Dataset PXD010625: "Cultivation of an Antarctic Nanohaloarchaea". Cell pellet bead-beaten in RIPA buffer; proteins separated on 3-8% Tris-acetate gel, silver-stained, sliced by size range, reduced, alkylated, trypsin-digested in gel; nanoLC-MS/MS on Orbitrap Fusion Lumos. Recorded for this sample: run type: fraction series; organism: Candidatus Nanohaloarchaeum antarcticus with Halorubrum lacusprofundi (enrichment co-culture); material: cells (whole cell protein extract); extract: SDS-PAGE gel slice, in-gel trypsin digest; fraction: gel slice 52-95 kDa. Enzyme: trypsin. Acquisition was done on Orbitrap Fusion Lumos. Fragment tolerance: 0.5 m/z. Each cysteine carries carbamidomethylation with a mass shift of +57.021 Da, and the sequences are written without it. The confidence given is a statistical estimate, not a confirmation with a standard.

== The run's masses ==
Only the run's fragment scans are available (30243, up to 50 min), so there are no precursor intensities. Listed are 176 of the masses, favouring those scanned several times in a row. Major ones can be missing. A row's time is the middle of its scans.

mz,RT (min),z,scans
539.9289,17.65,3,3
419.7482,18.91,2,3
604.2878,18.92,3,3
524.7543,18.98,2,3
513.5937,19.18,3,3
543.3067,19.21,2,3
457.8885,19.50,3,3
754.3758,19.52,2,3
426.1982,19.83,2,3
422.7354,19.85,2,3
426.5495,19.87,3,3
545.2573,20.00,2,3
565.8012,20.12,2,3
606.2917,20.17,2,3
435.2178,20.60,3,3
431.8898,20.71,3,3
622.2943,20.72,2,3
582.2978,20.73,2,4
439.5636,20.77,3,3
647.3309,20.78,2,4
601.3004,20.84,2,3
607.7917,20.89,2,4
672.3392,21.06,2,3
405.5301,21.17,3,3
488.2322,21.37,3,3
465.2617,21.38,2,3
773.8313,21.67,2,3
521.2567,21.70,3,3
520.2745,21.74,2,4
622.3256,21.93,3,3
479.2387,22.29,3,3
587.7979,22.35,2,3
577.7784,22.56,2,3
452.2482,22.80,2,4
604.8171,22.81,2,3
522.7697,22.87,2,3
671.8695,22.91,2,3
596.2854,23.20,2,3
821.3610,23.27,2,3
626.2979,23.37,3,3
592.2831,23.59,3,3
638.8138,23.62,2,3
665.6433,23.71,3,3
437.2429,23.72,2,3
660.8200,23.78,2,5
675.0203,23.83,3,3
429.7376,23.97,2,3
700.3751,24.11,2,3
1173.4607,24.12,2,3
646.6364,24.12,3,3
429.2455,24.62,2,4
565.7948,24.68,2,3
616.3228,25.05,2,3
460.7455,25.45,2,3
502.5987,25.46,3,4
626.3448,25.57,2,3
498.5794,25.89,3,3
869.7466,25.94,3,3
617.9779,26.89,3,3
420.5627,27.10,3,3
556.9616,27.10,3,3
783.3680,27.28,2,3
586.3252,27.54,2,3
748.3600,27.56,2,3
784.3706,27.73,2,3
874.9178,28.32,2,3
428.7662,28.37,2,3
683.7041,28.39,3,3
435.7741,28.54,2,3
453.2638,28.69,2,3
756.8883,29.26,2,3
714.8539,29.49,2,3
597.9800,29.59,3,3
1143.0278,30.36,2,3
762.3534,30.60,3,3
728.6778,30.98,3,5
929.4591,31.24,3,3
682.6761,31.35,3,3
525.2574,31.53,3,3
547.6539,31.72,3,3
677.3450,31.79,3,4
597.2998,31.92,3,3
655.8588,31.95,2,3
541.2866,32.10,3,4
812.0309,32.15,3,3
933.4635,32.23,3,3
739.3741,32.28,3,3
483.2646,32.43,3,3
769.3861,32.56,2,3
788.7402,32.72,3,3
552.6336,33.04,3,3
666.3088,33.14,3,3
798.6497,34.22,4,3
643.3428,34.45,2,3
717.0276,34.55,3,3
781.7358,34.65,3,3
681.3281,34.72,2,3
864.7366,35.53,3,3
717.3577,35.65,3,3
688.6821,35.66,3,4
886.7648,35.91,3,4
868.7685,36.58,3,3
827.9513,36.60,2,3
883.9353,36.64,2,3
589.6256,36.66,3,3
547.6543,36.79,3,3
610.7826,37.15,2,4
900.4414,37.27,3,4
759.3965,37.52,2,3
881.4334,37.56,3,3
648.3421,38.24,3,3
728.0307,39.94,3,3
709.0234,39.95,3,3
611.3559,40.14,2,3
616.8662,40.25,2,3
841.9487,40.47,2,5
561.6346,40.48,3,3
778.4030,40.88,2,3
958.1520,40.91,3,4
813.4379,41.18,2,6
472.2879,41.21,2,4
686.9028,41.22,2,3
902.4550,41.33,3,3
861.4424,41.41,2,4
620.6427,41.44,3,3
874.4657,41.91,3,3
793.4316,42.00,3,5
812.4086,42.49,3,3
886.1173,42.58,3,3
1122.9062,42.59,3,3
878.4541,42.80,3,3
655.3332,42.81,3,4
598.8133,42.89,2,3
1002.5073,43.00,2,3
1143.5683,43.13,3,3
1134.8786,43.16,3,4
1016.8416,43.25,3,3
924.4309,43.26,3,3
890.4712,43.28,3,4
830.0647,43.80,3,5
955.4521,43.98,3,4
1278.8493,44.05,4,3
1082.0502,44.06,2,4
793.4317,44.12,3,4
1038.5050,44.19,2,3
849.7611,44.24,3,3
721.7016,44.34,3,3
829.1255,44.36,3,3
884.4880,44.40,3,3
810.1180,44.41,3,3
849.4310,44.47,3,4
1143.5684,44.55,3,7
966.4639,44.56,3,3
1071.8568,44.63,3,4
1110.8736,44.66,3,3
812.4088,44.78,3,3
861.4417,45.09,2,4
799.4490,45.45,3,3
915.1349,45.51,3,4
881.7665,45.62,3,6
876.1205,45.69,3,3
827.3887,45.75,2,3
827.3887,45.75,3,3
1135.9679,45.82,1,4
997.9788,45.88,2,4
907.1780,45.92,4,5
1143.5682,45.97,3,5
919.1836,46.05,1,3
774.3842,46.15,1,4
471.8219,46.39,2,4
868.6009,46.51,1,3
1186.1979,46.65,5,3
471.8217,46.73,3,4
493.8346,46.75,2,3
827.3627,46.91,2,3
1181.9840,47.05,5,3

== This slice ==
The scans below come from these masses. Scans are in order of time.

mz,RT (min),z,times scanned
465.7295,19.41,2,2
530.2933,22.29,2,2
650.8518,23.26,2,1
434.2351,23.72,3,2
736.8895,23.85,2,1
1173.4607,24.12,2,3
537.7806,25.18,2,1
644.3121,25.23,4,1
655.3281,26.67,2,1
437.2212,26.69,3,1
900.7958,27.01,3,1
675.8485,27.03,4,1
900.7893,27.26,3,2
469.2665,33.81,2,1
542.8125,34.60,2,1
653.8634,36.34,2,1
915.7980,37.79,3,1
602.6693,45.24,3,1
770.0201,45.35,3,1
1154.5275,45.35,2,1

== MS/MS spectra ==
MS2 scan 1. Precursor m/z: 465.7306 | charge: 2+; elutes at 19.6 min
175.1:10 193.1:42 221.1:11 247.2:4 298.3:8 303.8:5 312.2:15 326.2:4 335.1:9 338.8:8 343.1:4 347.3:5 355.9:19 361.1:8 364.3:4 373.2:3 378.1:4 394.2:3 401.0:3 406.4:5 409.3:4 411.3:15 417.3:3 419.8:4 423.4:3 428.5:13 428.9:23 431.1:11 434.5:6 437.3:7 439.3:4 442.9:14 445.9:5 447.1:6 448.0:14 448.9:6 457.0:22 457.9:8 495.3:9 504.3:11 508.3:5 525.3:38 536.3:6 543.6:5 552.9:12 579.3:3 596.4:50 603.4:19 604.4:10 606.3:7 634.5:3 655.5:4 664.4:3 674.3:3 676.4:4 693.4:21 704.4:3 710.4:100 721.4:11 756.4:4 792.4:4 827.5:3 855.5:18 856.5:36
Leading candidate: GYNANVHR - 99%
Peak annotations:
| m/z | ion |
|---|---|
| 175.1 | y1 |
| 193.1 | a2 |
| 221.1 | b2 |
| 312.2 | y2 |
| 335.1 | b3 |
| 355.9 | y6²⁺ |
| 394.2 | y3-NH3 |
| 411.3 | y3 |
| 457.0 | precursor-H2O²⁺ |
| 508.3 | y4-NH3 |
| 525.3 | y4 |
| 579.3 | y5-NH3 |
| 596.4 | y5 |
| 693.4 | y6-NH3 |
| 710.4 | y6 |
| 756.4 | b7 |
| 855.5 | y7-H2O |

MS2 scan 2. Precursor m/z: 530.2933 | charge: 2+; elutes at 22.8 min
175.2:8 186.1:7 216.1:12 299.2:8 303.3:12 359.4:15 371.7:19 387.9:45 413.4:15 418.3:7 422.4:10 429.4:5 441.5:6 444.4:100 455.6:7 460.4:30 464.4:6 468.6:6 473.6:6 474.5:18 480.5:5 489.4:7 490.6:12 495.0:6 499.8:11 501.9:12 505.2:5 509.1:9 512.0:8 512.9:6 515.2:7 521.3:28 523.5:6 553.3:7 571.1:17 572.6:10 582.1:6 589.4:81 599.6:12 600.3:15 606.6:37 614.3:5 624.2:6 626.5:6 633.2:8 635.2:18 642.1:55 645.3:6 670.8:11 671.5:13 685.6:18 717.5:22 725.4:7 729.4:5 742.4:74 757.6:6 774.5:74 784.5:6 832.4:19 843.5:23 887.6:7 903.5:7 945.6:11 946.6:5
Leading candidate: GDLGKEAITR - 99%
Peak annotations:
| m/z | ion |
|---|---|
| 175.2 | y1 |
| 359.4 | y6²⁺ |
| 387.9 | y7²⁺ |
| 444.4 | y8²⁺ |
| 460.4 | y4 |
| 501.9 | y9²⁺ |
| 521.3 | precursor-H2O²⁺ |
| 589.4 | y5 |
| 600.3 | b6 |
| 671.5 | b7 |
| 717.5 | y6 |
| 757.6 | y7-NH3 |
| 774.5 | y7 |
| 784.5 | b8 |
| 887.6 | y8 |

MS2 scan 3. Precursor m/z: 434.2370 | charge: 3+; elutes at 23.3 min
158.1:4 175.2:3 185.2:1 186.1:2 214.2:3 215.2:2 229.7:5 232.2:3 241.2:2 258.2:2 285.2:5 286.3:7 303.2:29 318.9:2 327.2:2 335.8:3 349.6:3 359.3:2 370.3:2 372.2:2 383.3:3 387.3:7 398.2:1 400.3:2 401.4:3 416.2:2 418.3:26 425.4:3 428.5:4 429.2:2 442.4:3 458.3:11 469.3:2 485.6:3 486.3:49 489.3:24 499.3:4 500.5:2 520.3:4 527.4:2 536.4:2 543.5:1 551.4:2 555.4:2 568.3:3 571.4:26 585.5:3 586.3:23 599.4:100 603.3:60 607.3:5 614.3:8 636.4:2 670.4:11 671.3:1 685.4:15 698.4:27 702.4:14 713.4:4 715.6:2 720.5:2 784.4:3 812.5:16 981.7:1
Leading candidate: TREVIVNADAGR - 99%
Peak annotations:
| m/z | ion |
|---|---|
| 158.1 | y1-NH3 |
| 175.2 | y1 |
| 214.2 | y2-H2O |
| 232.2 | y2 |
| 285.2 | y3-H2O |
| 303.2 | y3 |
| 387.3 | b3 |
| 418.3 | y4 |
| 442.4 | b8²⁺ |
| 469.3 | b4-NH3 |
| 486.3 | b4 |
| 489.3 | y5 |
| 571.4 | a5 |
| 586.3 | y6-NH3 |
| 599.4 | b5 |
| 603.3 | y6 |
| 670.4 | a6 |
| 685.4 | y7-NH3 |
| 698.4 | b6 |
| 702.4 | y7 |
| 812.5 | b7 |

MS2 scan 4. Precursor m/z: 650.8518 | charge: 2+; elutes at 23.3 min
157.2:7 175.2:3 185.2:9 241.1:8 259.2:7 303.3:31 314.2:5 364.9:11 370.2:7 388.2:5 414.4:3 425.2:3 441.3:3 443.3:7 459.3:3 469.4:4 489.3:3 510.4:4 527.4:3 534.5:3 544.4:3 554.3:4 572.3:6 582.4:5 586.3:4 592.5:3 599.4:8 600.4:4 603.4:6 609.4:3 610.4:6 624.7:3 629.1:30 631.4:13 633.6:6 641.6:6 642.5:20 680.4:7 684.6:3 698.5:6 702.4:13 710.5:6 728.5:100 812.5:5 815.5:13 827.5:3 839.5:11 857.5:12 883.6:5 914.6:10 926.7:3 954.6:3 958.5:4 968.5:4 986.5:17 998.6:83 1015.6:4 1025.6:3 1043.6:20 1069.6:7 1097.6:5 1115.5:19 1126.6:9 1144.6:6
The same neutral mass as scan 3, at another charge and at about the same time. Shared peaks include that scan's b5, b6, b7, y1, y3, y5, y6 and y7.
Leading candidate: TREVIVNADAGR - 99%
Peak annotations:
| m/z | ion |
|---|---|
| 157.2 | y1-H2O |
| 175.2 | y1 |
| 241.1 | b2-NH3 |
| 303.3 | y3 |
| 370.2 | b3-NH3 |
| 469.4 | b4-NH3 |
| 489.3 | y5 |
| 582.4 | b5-NH3 |
| 586.3 | y6-NH3 |
| 599.4 | b5 |
| 603.4 | y6 |
| 680.4 | b6-H2O |
| 698.5 | b6 |
| 702.4 | y7 |
| 812.5 | b7 |
| 815.5 | y8 |
| 883.6 | b8 |
| 914.6 | y9 |
| 998.6 | b9 |
| 1025.6 | y10-H2O |
| 1043.6 | y10 |
| 1069.6 | b10 |
| 1126.6 | b11 |

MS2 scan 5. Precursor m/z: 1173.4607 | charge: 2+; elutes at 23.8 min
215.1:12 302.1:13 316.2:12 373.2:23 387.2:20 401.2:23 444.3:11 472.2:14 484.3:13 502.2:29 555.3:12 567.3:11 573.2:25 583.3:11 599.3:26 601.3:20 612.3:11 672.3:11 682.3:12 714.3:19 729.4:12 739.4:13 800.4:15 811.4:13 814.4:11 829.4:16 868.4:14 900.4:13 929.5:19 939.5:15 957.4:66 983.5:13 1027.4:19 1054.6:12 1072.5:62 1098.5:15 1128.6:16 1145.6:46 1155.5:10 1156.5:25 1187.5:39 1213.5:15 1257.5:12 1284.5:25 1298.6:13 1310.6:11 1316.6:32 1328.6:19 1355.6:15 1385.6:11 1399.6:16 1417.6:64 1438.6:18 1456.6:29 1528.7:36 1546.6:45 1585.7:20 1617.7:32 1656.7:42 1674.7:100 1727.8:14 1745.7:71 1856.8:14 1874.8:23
Leading candidate: VDADAEAGAETEDDGADDHATAEA - 99%
Peak annotations:
| m/z | ion |
|---|---|
| 215.1 | b2 |
| 373.2 | a4 or y4-H2O |
| 401.2 | b4 |
| 444.3 | a5 or y5-H2O |
| 472.2 | b5 |
| 573.2 | a6 |
| 583.3 | b6-H2O |
| 599.3 | y6 |
| 601.3 | b6 |
| 672.3 | b7 |
| 714.3 | y7 |
| 729.4 | b8 |
| 800.4 | b9 |
| 811.4 | y8-H2O |
| 829.4 | y8 |
| 900.4 | y9 |
| 929.5 | b10 |
| 939.5 | y10-H2O |
| 957.4 | y10 |
| 1054.6 | y11-H2O |
| 1072.5 | y11 |
| 1187.5 | y12 |
| 1298.6 | y13-H2O |
| 1316.6 | y13 |
| 1399.6 | y14-H2O |
| 1417.6 | y14 |
| 1528.7 | y15-H2O |
| 1546.6 | y15 |
| 1617.7 | y16 |
| 1656.7 | y17-H2O |
| 1674.7 | y17 |
| 1727.8 | y18-H2O |
| 1745.7 | y18 |
| 1856.8 | y19-H2O or a19 |
| 1874.8 | y19 |

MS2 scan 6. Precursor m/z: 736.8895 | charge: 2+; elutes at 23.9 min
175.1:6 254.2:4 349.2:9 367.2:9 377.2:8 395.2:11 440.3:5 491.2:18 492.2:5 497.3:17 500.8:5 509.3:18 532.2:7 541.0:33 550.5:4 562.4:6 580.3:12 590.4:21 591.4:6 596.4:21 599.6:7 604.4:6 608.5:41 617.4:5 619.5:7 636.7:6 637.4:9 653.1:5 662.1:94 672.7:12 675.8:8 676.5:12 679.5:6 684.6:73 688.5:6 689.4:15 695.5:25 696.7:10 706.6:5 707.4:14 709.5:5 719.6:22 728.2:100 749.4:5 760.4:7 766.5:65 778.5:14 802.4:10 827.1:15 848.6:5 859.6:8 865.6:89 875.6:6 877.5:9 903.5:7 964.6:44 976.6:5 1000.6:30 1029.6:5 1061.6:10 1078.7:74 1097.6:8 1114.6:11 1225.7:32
Leading candidate: EAGHNVVAVVGAGHR - 99%
Peak annotations:
| m/z | ion |
|---|---|
| 175.1 | y1 |
| 367.2 | a4 |
| 377.2 | b4-H2O |
| 395.2 | b4 |
| 440.3 | y4 |
| 491.2 | b5-H2O |
| 497.3 | y5 |
| 509.3 | b5 |
| 580.3 | a6 |
| 590.4 | b6-H2O |
| 596.4 | y6 |
| 608.5 | y12²⁺ or b6 |
| 672.7 | y14²⁺ |
| 679.5 | a7 |
| 689.4 | b7-H2O |
| 695.5 | y7 |
| 696.7 | y7 13C |
| 707.4 | b7 |
| 728.2 | precursor-H2O²⁺ |
| 749.4 | y8-NH3 |
| 760.4 | b8-H2O |
| 766.5 | y8 |
| 778.5 | b8 |
| 848.6 | y9-NH3 |
| 859.6 | b9-H2O |
| 865.6 | y9 |
| 877.5 | b9 |
| 964.6 | y10 |
| 976.6 | b10 |
| 1061.6 | y11-NH3 |
| 1078.7 | y11 |

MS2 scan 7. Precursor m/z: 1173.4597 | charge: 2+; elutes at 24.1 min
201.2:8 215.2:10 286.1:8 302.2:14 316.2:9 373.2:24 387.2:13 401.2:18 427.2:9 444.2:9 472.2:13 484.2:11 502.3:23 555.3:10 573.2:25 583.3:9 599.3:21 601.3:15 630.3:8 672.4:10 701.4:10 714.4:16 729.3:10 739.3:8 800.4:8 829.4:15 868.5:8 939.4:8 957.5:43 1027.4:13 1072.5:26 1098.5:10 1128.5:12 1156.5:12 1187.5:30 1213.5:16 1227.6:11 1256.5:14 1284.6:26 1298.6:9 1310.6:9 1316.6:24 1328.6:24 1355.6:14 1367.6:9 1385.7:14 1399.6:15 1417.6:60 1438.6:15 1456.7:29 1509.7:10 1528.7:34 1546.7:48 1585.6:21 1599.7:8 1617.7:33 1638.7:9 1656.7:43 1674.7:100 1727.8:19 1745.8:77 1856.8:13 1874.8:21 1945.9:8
The same precursor as scan 5 and at about the same time. Shared peaks include scan 5's y12, y13, y14, y15, y16, y17, y18 and y19.
Leading candidate: VDADAEAGAETEDDGADDHATAEA - 99%
Peak annotations:
| m/z | ion |
|---|---|
| 201.2 | y2-H2O |
| 215.2 | b2 |
| 286.1 | b3 |
| 373.2 | a4 or y4-H2O |
| 401.2 | b4 |
| 444.2 | a5 or y5-H2O |
| 472.2 | b5 |
| 573.2 | a6 |
| 583.3 | b6-H2O |
| 599.3 | y6 |
| 601.3 | b6 |
| 672.4 | b7 |
| 701.4 | a8 |
| 714.4 | y7 |
| 729.3 | b8 |
| 800.4 | b9 |
| 829.4 | y8 |
| 939.4 | y10-H2O |
| 957.5 | y10 |
| 1072.5 | y11 |
| 1187.5 | y12 |
| 1256.5 | b13-H2O |
| 1298.6 | y13-H2O |
| 1316.6 | y13 |
| 1399.6 | y14-H2O |
| 1417.6 | y14 |
| 1528.7 | y15-H2O |
| 1546.7 | y15 |
| 1599.7 | y16-H2O |
| 1617.7 | y16 |
| 1656.7 | y17-H2O |
| 1674.7 | y17 |
| 1727.8 | y18-H2O |
| 1745.8 | y18 |
| 1856.8 | y19-H2O or a19 |
| 1874.8 | y19 |
| 1945.9 | y20 |

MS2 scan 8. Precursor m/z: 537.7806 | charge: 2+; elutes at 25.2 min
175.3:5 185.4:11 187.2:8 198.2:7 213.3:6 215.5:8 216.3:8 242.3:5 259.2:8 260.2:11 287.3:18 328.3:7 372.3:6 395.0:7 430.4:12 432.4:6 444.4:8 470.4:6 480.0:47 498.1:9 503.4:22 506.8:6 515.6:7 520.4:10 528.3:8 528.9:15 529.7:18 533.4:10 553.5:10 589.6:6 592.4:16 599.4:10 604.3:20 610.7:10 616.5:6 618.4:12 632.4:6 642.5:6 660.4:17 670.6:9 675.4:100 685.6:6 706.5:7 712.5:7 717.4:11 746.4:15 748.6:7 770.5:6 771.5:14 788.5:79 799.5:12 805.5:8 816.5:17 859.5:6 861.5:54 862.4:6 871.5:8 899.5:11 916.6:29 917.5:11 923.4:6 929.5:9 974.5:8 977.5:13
Leading candidate: ASGAIGDAGSLR - 99%
Peak annotations:
| m/z | ion |
|---|---|
| 175.3 | y1 |
| 198.2 | b3-H2O |
| 216.3 | b3 |
| 259.2 | a4 |
| 287.3 | b4 |
| 372.3 | a5 |
| 395.0 | y8²⁺ |
| 430.4 | y9²⁺ |
| 432.4 | y4 |
| 503.4 | y5 |
| 528.9 | precursor-H2O²⁺ |
| 618.4 | y6 |
| 675.4 | y7 |
| 770.5 | y8-H2O |
| 771.5 | y8-NH3 |
| 788.5 | y8 |
| 859.5 | y9 |
| 899.5 | y10-NH3 |
| 916.6 | y10 |
| 917.5 | y10 13C |

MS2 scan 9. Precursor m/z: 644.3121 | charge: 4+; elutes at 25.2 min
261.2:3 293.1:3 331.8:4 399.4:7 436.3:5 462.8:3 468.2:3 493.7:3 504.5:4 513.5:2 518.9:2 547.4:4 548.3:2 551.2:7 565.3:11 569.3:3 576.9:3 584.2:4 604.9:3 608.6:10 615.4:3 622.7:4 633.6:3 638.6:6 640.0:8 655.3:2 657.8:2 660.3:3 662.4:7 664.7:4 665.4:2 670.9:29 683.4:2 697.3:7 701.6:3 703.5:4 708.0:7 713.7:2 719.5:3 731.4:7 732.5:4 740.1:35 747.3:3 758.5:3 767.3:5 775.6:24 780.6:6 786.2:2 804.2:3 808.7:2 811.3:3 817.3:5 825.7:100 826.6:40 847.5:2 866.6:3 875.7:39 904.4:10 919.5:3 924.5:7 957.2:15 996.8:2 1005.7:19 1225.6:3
Leading candidate: SGKYEPYVTAPRPSHGDYTYSAK - 99%
Peak annotations:
| m/z | ion |
|---|---|
| 331.8 | b6²⁺ |
| 436.3 | b4 |
| 462.8 | b8²⁺ |
| 468.2 | y4 |
| 547.4 | b5-H2O |
| 565.3 | b5 |
| 569.3 | y5 |
| 662.4 | b6 |
| 670.9 | y18³⁺ |
| 740.1 | y13²⁺ |
| 775.6 | y14²⁺ |
| 825.7 | y15²⁺ |
| 847.5 | y7 |
| 875.7 | y16²⁺ |
| 904.4 | y8 |
| 924.5 | b8 |
| 957.2 | y17²⁺ |
| 1005.7 | y18²⁺ |
| 1225.6 | y11 |

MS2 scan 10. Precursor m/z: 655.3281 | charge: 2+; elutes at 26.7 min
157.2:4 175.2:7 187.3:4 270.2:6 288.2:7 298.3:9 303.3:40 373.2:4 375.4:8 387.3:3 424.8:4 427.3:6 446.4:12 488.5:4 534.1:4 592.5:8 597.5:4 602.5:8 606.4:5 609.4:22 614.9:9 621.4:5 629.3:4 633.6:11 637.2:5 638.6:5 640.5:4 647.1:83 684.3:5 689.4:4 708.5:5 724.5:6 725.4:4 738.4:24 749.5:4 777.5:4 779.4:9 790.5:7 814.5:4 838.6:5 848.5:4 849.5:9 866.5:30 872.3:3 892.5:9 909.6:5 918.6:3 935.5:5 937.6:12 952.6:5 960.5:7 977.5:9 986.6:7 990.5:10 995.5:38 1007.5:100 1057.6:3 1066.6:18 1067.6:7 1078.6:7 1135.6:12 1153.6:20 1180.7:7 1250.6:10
Leading candidate: RSEFTSALDAGR - 99%
Peak annotations:
| m/z | ion |
|---|---|
| 157.2 | y1-H2O |
| 175.2 | y1 |
| 303.3 | y3 |
| 373.2 | b3 |
| 602.5 | y6 |
| 621.4 | b5 |
| 689.4 | y7 |
| 708.5 | b6 |
| 779.4 | b7 |
| 790.5 | y8 |
| 892.5 | b8 |
| 937.6 | y9 |
| 990.5 | b9-NH3 |
| 1007.5 | b9 |
| 1066.6 | y10 |
| 1067.6 | y10 13C |
| 1078.6 | b10 |
| 1135.6 | b11 |
| 1153.6 | y11 |

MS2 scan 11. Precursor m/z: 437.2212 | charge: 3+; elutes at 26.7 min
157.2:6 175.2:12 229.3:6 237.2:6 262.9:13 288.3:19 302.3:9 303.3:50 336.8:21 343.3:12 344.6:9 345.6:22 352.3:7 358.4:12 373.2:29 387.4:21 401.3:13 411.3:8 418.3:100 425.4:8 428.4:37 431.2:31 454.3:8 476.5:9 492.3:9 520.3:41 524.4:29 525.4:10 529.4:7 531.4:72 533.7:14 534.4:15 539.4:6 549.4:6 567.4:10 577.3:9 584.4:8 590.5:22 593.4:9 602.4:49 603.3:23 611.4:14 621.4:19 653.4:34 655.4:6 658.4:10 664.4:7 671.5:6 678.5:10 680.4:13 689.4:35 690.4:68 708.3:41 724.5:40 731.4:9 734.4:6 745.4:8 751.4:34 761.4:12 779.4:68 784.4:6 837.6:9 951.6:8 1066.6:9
Same neutral mass as scan 10, in a different charge state and at about the same time. The peaks in common include that scan's b5, b6, b7, y1, y3, y6, y7 and y10.
Leading candidate: RSEFTSALDAGR - 99%
Peak annotations:
| m/z | ion |
|---|---|
| 157.2 | y1-H2O |
| 175.2 | y1 |
| 303.3 | y3 |
| 373.2 | b3 |
| 418.3 | y4 |
| 431.2 | precursor-H2O³⁺ |
| 492.3 | a4 |
| 520.3 | b4 |
| 531.4 | y5 |
| 533.7 | y10²⁺ |
| 577.3 | y11²⁺ |
| 584.4 | y6-H2O |
| 593.4 | a5 |
| 602.4 | y6 |
| 621.4 | b5 |
| 671.5 | y7-H2O |
| 689.4 | y7 |
| 690.4 | b6-H2O |
| 708.3 | b6 |
| 761.4 | b7-H2O |
| 779.4 | b7 |
| 1066.6 | y10 |

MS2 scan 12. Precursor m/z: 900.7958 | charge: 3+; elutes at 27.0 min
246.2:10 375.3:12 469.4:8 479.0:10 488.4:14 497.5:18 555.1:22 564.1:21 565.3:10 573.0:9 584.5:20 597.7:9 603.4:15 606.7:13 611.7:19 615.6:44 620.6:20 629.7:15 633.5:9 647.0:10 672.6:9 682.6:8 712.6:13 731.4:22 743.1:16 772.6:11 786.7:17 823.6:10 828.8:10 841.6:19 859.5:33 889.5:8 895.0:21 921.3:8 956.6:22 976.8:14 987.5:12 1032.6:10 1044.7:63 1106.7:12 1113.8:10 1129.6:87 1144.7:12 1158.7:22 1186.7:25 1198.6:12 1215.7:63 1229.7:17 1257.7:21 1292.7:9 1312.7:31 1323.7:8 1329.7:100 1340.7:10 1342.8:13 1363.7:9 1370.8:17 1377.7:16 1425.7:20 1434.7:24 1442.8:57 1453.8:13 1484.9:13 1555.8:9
Leading candidate: RVNITKEDSTIINGNGQQQDIEAR isolated at M+1 - 99%
Peak annotations:
| m/z | ion |
|---|---|
| 246.2 | y2 |
| 375.3 | y3 |
| 479.0 | b8²⁺ |
| 488.4 | y4 |
| 573.0 | b10²⁺ |
| 584.5 | b5 |
| 603.4 | y5 |
| 629.7 | b11²⁺ |
| 712.6 | b6 |
| 731.4 | y6 |
| 743.1 | b13²⁺ |
| 823.6 | b7-H2O |
| 828.8 | b15²⁺ or y15²⁺ |
| 841.6 | b7 |
| 859.5 | y7 |
| 956.6 | b8 |
| 987.5 | y8 |
| 1044.7 | y9 |
| 1106.7 | b20²⁺ |
| 1144.7 | b10 |
| 1158.7 | y10 |
| 1198.6 | y11-NH3 |
| 1215.7 | y11 |
| 1229.7 | a11 |
| 1257.7 | b11 |
| 1312.7 | y12-NH3 |
| 1329.7 | y12 |
| 1370.8 | b12 |
| 1425.7 | y13-NH3 |
| 1442.8 | y13 |
| 1484.9 | b13 |
| 1555.8 | y14 |

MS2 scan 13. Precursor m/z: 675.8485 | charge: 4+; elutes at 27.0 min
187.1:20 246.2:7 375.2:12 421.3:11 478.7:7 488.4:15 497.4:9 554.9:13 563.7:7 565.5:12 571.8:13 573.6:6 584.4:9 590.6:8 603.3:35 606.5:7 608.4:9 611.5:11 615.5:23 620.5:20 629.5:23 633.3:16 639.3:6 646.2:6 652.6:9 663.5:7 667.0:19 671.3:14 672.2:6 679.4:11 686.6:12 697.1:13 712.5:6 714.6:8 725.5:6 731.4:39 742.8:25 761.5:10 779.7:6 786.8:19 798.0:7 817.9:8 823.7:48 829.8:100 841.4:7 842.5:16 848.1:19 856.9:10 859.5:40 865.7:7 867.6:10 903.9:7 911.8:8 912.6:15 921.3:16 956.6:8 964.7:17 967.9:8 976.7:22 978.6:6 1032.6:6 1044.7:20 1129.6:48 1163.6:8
Leading candidate: RVNITKEDSTIINGNGQQQDIEAR isolated at M+1 - 98%
Peak annotations:
| m/z | ion |
|---|---|
| 246.2 | y2 |
| 375.2 | y3 |
| 421.3 | b7²⁺ |
| 478.7 | b8²⁺ |
| 488.4 | y4 |
| 571.8 | b16³⁺ |
| 584.4 | b5 |
| 603.3 | y5 |
| 629.5 | b11²⁺ |
| 671.3 | precursor-H2O⁴⁺ |
| 712.5 | b6 |
| 731.4 | y6 |
| 842.5 | y7-NH3 or b23³⁺ |
| 848.1 | b16-H2O²⁺ |
| 856.9 | b16²⁺ |
| 859.5 | y7 |
| 921.3 | b17²⁺ |
| 956.6 | b8 |

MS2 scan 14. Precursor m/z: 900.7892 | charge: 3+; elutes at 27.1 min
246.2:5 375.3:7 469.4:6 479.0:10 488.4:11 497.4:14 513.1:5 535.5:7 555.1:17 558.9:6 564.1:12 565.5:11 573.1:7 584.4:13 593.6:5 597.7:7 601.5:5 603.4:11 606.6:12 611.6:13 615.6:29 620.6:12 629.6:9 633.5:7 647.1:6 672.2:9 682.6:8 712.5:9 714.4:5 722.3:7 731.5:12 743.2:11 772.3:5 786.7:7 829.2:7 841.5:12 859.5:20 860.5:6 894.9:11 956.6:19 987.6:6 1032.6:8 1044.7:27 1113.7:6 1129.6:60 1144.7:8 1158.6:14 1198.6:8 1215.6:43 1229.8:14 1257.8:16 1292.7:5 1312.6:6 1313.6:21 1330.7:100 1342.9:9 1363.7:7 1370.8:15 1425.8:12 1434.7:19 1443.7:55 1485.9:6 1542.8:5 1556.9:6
Leading candidate: RVNITKEDSTIIN(deam)GNGQQQDIEAR - 98%
Peak annotations:
| m/z | ion |
|---|---|
| 246.2 | y2 |
| 375.3 | y3 |
| 479.0 | b8²⁺ |
| 488.4 | y4 |
| 573.1 | b10²⁺ |
| 584.4 | b5 |
| 603.4 | y5 |
| 629.6 | b11²⁺ |
| 712.5 | b6 |
| 714.4 | y6-NH3 |
| 722.3 | y13²⁺ |
| 731.5 | y6 |
| 829.2 | b15²⁺ |
| 841.5 | b7 |
| 859.5 | y7 |
| 860.5 | y7 13C |
| 894.9 | precursor-H2O³⁺ |
| 956.6 | b8 |
| 987.6 | y8 |
| 1044.7 | y9 |
| 1144.7 | b10 |
| 1158.6 | y10 |
| 1198.6 | y11-NH3 |
| 1215.6 | y11 |
| 1229.8 | a11 |
| 1257.8 | b11 |
| 1312.6 | y12-H2O |
| 1313.6 | y12-NH3 |
| 1330.7 | y12 |
| 1370.8 | b12 |
| 1425.8 | y13-H2O |
| 1443.7 | y13 |
| 1485.9 | b13 |
| 1542.8 | b14 |
| 1556.9 | y14 |

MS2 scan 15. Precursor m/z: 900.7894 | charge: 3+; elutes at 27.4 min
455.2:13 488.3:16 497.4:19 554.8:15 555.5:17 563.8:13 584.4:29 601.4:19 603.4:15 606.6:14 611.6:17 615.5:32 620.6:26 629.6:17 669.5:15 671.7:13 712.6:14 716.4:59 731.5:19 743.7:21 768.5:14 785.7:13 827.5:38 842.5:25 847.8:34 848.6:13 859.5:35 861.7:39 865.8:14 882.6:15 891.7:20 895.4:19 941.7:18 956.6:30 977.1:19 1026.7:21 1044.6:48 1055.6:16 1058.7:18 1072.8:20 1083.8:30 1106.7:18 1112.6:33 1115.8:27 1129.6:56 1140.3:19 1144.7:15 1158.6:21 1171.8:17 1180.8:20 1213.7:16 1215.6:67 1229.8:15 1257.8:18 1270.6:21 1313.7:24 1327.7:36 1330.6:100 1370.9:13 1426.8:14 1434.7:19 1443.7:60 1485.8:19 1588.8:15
Same precursor as scan 14 and at about the same time. The peaks in common include that scan's y5, y6, y7, y9, y10, y11, y12 and y13.
Leading candidate: RVNITKEDSTIIN(deam)GNGQQQDIEAR - 95%
Peak annotations:
| m/z | ion |
|---|---|
| 488.3 | y4 |
| 584.4 | b5 |
| 603.4 | y5 |
| 629.6 | b11²⁺ |
| 712.6 | b6 |
| 731.5 | y6 |
| 743.7 | b13²⁺ |
| 842.5 | y7-NH3 |
| 859.5 | y7 |
| 956.6 | b8 |
| 1044.6 | y9 |
| 1144.7 | b10 |
| 1158.6 | y10 |
| 1215.6 | y11 |
| 1229.8 | a11 |
| 1257.8 | b11 |
| 1313.7 | y12-NH3 |
| 1330.6 | y12 |
| 1370.9 | b12 |
| 1443.7 | y13 |
| 1485.8 | b13 |

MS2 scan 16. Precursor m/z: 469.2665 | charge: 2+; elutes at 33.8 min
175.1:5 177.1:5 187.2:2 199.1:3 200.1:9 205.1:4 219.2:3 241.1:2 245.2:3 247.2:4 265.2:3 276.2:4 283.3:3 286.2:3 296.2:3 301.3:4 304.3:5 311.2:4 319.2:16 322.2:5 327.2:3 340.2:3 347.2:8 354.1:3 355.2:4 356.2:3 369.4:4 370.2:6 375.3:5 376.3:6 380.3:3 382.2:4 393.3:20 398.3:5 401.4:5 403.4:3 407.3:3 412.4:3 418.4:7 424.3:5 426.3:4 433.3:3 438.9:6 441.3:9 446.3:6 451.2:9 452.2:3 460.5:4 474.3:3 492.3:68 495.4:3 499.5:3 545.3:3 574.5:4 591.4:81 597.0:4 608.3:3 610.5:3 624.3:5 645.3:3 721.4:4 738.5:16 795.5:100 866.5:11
Leading candidate: AAGFVVAFR - 99%
Peak annotations:
| m/z | ion |
|---|---|
| 175.1 | y1 |
| 200.1 | b3 |
| 319.2 | a4 |
| 322.2 | y2 |
| 347.2 | b4 |
| 393.3 | y3 |
| 446.3 | b5 |
| 492.3 | y4 |
| 545.3 | b6 |
| 591.4 | y5 |
| 721.4 | y6-NH3 |
| 738.5 | y6 |
| 795.5 | y7 |
| 866.5 | y8 |

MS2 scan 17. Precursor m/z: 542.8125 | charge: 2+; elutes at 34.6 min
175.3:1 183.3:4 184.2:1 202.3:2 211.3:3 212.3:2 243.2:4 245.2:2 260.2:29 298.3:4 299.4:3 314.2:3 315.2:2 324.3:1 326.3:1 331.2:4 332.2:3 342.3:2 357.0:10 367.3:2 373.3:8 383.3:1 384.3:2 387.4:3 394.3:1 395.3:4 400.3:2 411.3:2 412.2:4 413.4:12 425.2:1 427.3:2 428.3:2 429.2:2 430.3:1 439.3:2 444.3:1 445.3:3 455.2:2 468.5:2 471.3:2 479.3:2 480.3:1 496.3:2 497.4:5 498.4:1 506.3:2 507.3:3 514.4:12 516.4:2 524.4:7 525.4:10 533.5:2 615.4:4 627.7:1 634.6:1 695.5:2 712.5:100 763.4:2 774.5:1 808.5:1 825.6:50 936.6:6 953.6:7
Leading candidate: MQLPVEIVR - 98%
Peak annotations:
| m/z | ion |
|---|---|
| 243.2 | b2-NH3 |
| 260.2 | b2 |
| 357.0 | y6²⁺ |
| 373.3 | b3 |
| 387.4 | y3 |
| 413.4 | y7²⁺ |
| 516.4 | y4 |
| 615.4 | y5 |
| 712.5 | y6 |
| 825.6 | y7 |
| 936.6 | y8-NH3 |
| 953.6 | y8 |

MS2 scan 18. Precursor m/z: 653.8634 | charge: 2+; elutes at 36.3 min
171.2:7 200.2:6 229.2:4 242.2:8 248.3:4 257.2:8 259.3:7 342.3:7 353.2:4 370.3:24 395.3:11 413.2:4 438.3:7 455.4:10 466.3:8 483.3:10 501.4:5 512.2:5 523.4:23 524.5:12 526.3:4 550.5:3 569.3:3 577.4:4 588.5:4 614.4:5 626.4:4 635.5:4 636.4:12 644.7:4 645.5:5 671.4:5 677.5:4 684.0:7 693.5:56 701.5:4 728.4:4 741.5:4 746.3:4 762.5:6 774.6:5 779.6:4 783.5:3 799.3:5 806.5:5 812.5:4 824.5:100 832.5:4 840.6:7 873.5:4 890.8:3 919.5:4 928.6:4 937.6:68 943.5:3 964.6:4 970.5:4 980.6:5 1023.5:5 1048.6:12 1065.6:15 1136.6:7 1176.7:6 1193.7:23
Leading candidate: LGAQIMGLGAFTK - 99%
Peak annotations:
| m/z | ion |
|---|---|
| 171.2 | b2 |
| 242.2 | b3 |
| 248.3 | y2 |
| 342.3 | a4 |
| 353.2 | b4-NH3 |
| 370.3 | b4 |
| 395.3 | y3 |
| 455.4 | a5 |
| 483.3 | b5 |
| 523.4 | y5 |
| 614.4 | b6 |
| 636.4 | y6 |
| 671.4 | b7 |
| 693.5 | y7 |
| 806.5 | y8-H2O |
| 824.5 | y8 |
| 919.5 | y9-H2O |
| 937.6 | y9 |
| 1048.6 | y10-NH3 |
| 1065.6 | y10 |
| 1136.6 | y11 |
| 1176.7 | y12-NH3 |
| 1193.7 | y12 |

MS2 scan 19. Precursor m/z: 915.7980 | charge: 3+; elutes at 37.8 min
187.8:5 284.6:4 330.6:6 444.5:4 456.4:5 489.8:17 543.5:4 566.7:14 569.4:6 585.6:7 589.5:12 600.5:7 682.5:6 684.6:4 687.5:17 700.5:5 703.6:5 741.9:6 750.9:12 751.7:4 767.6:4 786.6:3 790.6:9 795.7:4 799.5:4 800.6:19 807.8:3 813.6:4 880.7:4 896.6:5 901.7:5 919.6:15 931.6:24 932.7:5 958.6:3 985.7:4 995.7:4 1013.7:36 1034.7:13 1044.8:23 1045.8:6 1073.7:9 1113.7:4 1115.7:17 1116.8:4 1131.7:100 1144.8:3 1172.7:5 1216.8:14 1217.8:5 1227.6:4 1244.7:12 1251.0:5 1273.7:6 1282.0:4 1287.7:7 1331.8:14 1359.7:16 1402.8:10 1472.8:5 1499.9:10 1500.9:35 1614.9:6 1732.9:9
Leading candidate: TLDVGGDKQVPYLDLPDESNPFLGR - 99%
Peak annotations:
| m/z | ion |
|---|---|
| 543.5 | b6 |
| 566.7 | y10²⁺ |
| 589.5 | y5 |
| 703.6 | y6 |
| 786.6 | b8 |
| 790.6 | y7 |
| 896.6 | b9-H2O |
| 901.7 | y8-H2O |
| 919.6 | y8 |
| 985.7 | a10 |
| 995.7 | b10-H2O |
| 1013.7 | b10 |
| 1034.7 | y9 |
| 1044.8 | y18²⁺ |
| 1113.7 | y10-H2O |
| 1131.7 | y10 |
| 1244.7 | y11 |
| 1273.7 | b12 |
| 1359.7 | y12 |
| 1472.8 | y13 |
| 1614.9 | b15 |
| 1732.9 | y15 |

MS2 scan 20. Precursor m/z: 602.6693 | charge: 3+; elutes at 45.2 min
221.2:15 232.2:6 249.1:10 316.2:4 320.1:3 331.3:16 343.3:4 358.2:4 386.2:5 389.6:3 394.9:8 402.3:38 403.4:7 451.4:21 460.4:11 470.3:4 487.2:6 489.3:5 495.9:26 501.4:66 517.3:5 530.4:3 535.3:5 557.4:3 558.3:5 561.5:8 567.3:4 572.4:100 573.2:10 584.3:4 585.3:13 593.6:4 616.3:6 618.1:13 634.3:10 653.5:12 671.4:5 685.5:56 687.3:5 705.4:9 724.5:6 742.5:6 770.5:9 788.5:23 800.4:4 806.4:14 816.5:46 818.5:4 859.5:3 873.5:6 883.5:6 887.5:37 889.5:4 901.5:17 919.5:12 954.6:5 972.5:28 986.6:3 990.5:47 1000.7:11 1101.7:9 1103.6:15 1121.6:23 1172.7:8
Leading candidate: TFASQVATLAMLAVAVGR - 99%
Peak annotations:
| m/z | ion |
|---|---|
| 221.2 | a2 |
| 232.2 | y2 |
| 249.1 | b2 |
| 320.1 | b3 |
| 331.3 | y3 |
| 343.3 | y7²⁺ |
| 402.3 | y4 |
| 403.4 | y4 13C |
| 451.4 | b9-H2O²⁺ |
| 460.4 | b9²⁺ |
| 495.9 | b10²⁺ |
| 501.4 | y5 |
| 517.3 | b5-H2O |
| 535.3 | b5 |
| 561.5 | b11²⁺ |
| 572.4 | y6 |
| 573.2 | y6 13C |
| 616.3 | b6-H2O |
| 618.1 | b12²⁺ |
| 634.3 | b6 |
| 653.5 | b13²⁺ |
| 685.5 | y7 |
| 687.3 | b7-H2O |
| 705.4 | b7 |
| 770.5 | y16-H2O²⁺ |
| 806.4 | b8 |
| 816.5 | y8 |
| 887.5 | y9 |
| 901.5 | b9-H2O |
| 919.5 | b9 |
| 972.5 | b10-H2O |
| 990.5 | b10 |
| 1000.7 | y10 |
| 1101.7 | y11 |
| 1103.6 | b11-H2O |
| 1121.6 | b11 |
| 1172.7 | y12 |

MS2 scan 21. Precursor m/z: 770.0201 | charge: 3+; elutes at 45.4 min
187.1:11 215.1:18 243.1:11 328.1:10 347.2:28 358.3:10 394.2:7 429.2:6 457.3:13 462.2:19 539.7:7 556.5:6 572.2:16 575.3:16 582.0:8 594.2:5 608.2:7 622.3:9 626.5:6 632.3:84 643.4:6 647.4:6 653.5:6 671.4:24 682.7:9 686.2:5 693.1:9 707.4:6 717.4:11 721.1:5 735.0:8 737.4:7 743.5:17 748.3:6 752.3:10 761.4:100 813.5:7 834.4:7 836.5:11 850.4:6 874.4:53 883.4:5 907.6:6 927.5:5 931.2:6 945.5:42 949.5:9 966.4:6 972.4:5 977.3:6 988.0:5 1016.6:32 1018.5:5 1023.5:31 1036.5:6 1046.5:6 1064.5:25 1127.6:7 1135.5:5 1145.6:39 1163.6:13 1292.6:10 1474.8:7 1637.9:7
Leading candidate: DVLEDVYDDVEAAIEGLDGDR - 99%
Peak annotations:
| m/z | ion |
|---|---|
| 187.1 | a2 |
| 215.1 | b2 |
| 328.1 | b3 |
| 347.2 | y3 |
| 457.3 | b4 |
| 462.2 | y4 |
| 572.2 | b5 |
| 575.3 | y5 |
| 582.0 | b10²⁺ |
| 632.3 | y6 |
| 643.4 | a6 |
| 653.5 | b6-H2O |
| 671.4 | b6 |
| 682.7 | b12²⁺ |
| 743.5 | y7-H2O |
| 761.4 | y7 |
| 834.4 | b7 |
| 874.4 | y8 |
| 927.5 | y9-H2O |
| 945.5 | y9 |
| 949.5 | b8 |
| 972.4 | b18-H2O²⁺ |
| 1016.6 | y10 |
| 1036.5 | a9 |
| 1046.5 | b9-H2O |
| 1064.5 | b9 |
| 1127.6 | y11-H2O |
| 1145.6 | y11 |
| 1163.6 | b10 |
| 1292.6 | b11 |
| 1474.8 | y14 |
| 1637.9 | y15 |

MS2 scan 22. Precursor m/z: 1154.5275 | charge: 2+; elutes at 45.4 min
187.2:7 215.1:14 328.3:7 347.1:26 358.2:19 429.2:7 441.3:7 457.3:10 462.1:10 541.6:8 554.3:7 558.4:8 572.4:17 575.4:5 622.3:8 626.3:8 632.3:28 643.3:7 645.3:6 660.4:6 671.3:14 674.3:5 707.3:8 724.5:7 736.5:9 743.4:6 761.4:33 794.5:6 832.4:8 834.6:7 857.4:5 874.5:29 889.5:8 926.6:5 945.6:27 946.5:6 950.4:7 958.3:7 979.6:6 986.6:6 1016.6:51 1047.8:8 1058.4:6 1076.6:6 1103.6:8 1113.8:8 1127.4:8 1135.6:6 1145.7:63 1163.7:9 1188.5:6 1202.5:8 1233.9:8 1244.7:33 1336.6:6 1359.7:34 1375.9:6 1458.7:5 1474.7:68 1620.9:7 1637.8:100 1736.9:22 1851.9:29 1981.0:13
The same neutral mass as scan 21, in a different charge state and at about the same time. The peaks in common include that scan's y5, y6, y7, y8, y9, y10, y14 and y15.
Leading candidate: DVLEDVYDDVEAAIEGLDGDR - 99%
Peak annotations:
| m/z | ion |
|---|---|
| 187.2 | a2 |
| 215.1 | b2 |
| 328.3 | b3 |
| 347.1 | y3 |
| 429.2 | a4 |
| 457.3 | b4 |
| 462.1 | y4 |
| 554.3 | b5-H2O |
| 558.4 | y5-NH3 |
| 572.4 | b5 |
| 575.4 | y5 |
| 632.3 | y6 |
| 643.3 | a6 |
| 671.3 | b6 |
| 743.4 | y7-H2O |
| 761.4 | y7 |
| 834.6 | b7 |
| 857.4 | y8-NH3 |
| 874.5 | y8 |
| 926.6 | y17²⁺ |
| 945.6 | y9 |
| 946.5 | y9 13C |
| 1016.6 | y10 |
| 1047.8 | y19²⁺ |
| 1135.6 | a10 |
| 1163.7 | b10 |
| 1244.7 | y12 |
| 1359.7 | y13 |
| 1474.7 | y14 |
| 1620.9 | y15-NH3 |
| 1637.8 | y15 |
| 1736.9 | y16 |
| 1851.9 | y17 |
| 1981.0 | y18 |

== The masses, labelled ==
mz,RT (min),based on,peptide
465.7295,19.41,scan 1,GYNANVHR
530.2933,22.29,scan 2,GDLGKEAITR
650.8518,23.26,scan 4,TREVIVNADAGR
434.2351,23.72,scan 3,TREVIVNADAGR
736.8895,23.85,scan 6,EAGHNVVAVVGAGHR
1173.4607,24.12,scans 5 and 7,VDADAEAGAETEDDGADDHATAEA
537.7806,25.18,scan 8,ASGAIGDAGSLR
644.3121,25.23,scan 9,SGKYEPYVTAPRPSHGDYTYSAK
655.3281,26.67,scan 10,RSEFTSALDAGR
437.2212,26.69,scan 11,RSEFTSALDAGR
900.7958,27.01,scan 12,RVNITKEDSTIINGNGQQQDIEAR isolated at M+1
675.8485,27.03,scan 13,RVNITKEDSTIINGNGQQQDIEAR isolated at M+1
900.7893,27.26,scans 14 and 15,RVNITKEDSTIIN(deam)GNGQQQDIEAR
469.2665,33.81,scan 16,AAGFVVAFR
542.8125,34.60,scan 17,MQLPVEIVR
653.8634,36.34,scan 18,LGAQIMGLGAFTK
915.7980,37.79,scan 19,TLDVGGDKQVPYLDLPDESNPFLGR
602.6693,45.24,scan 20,TFASQVATLAMLAVAVGR
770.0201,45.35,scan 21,DVLEDVYDDVEAAIEGLDGDR
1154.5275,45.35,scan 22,DVLEDVYDDVEAAIEGLDGDR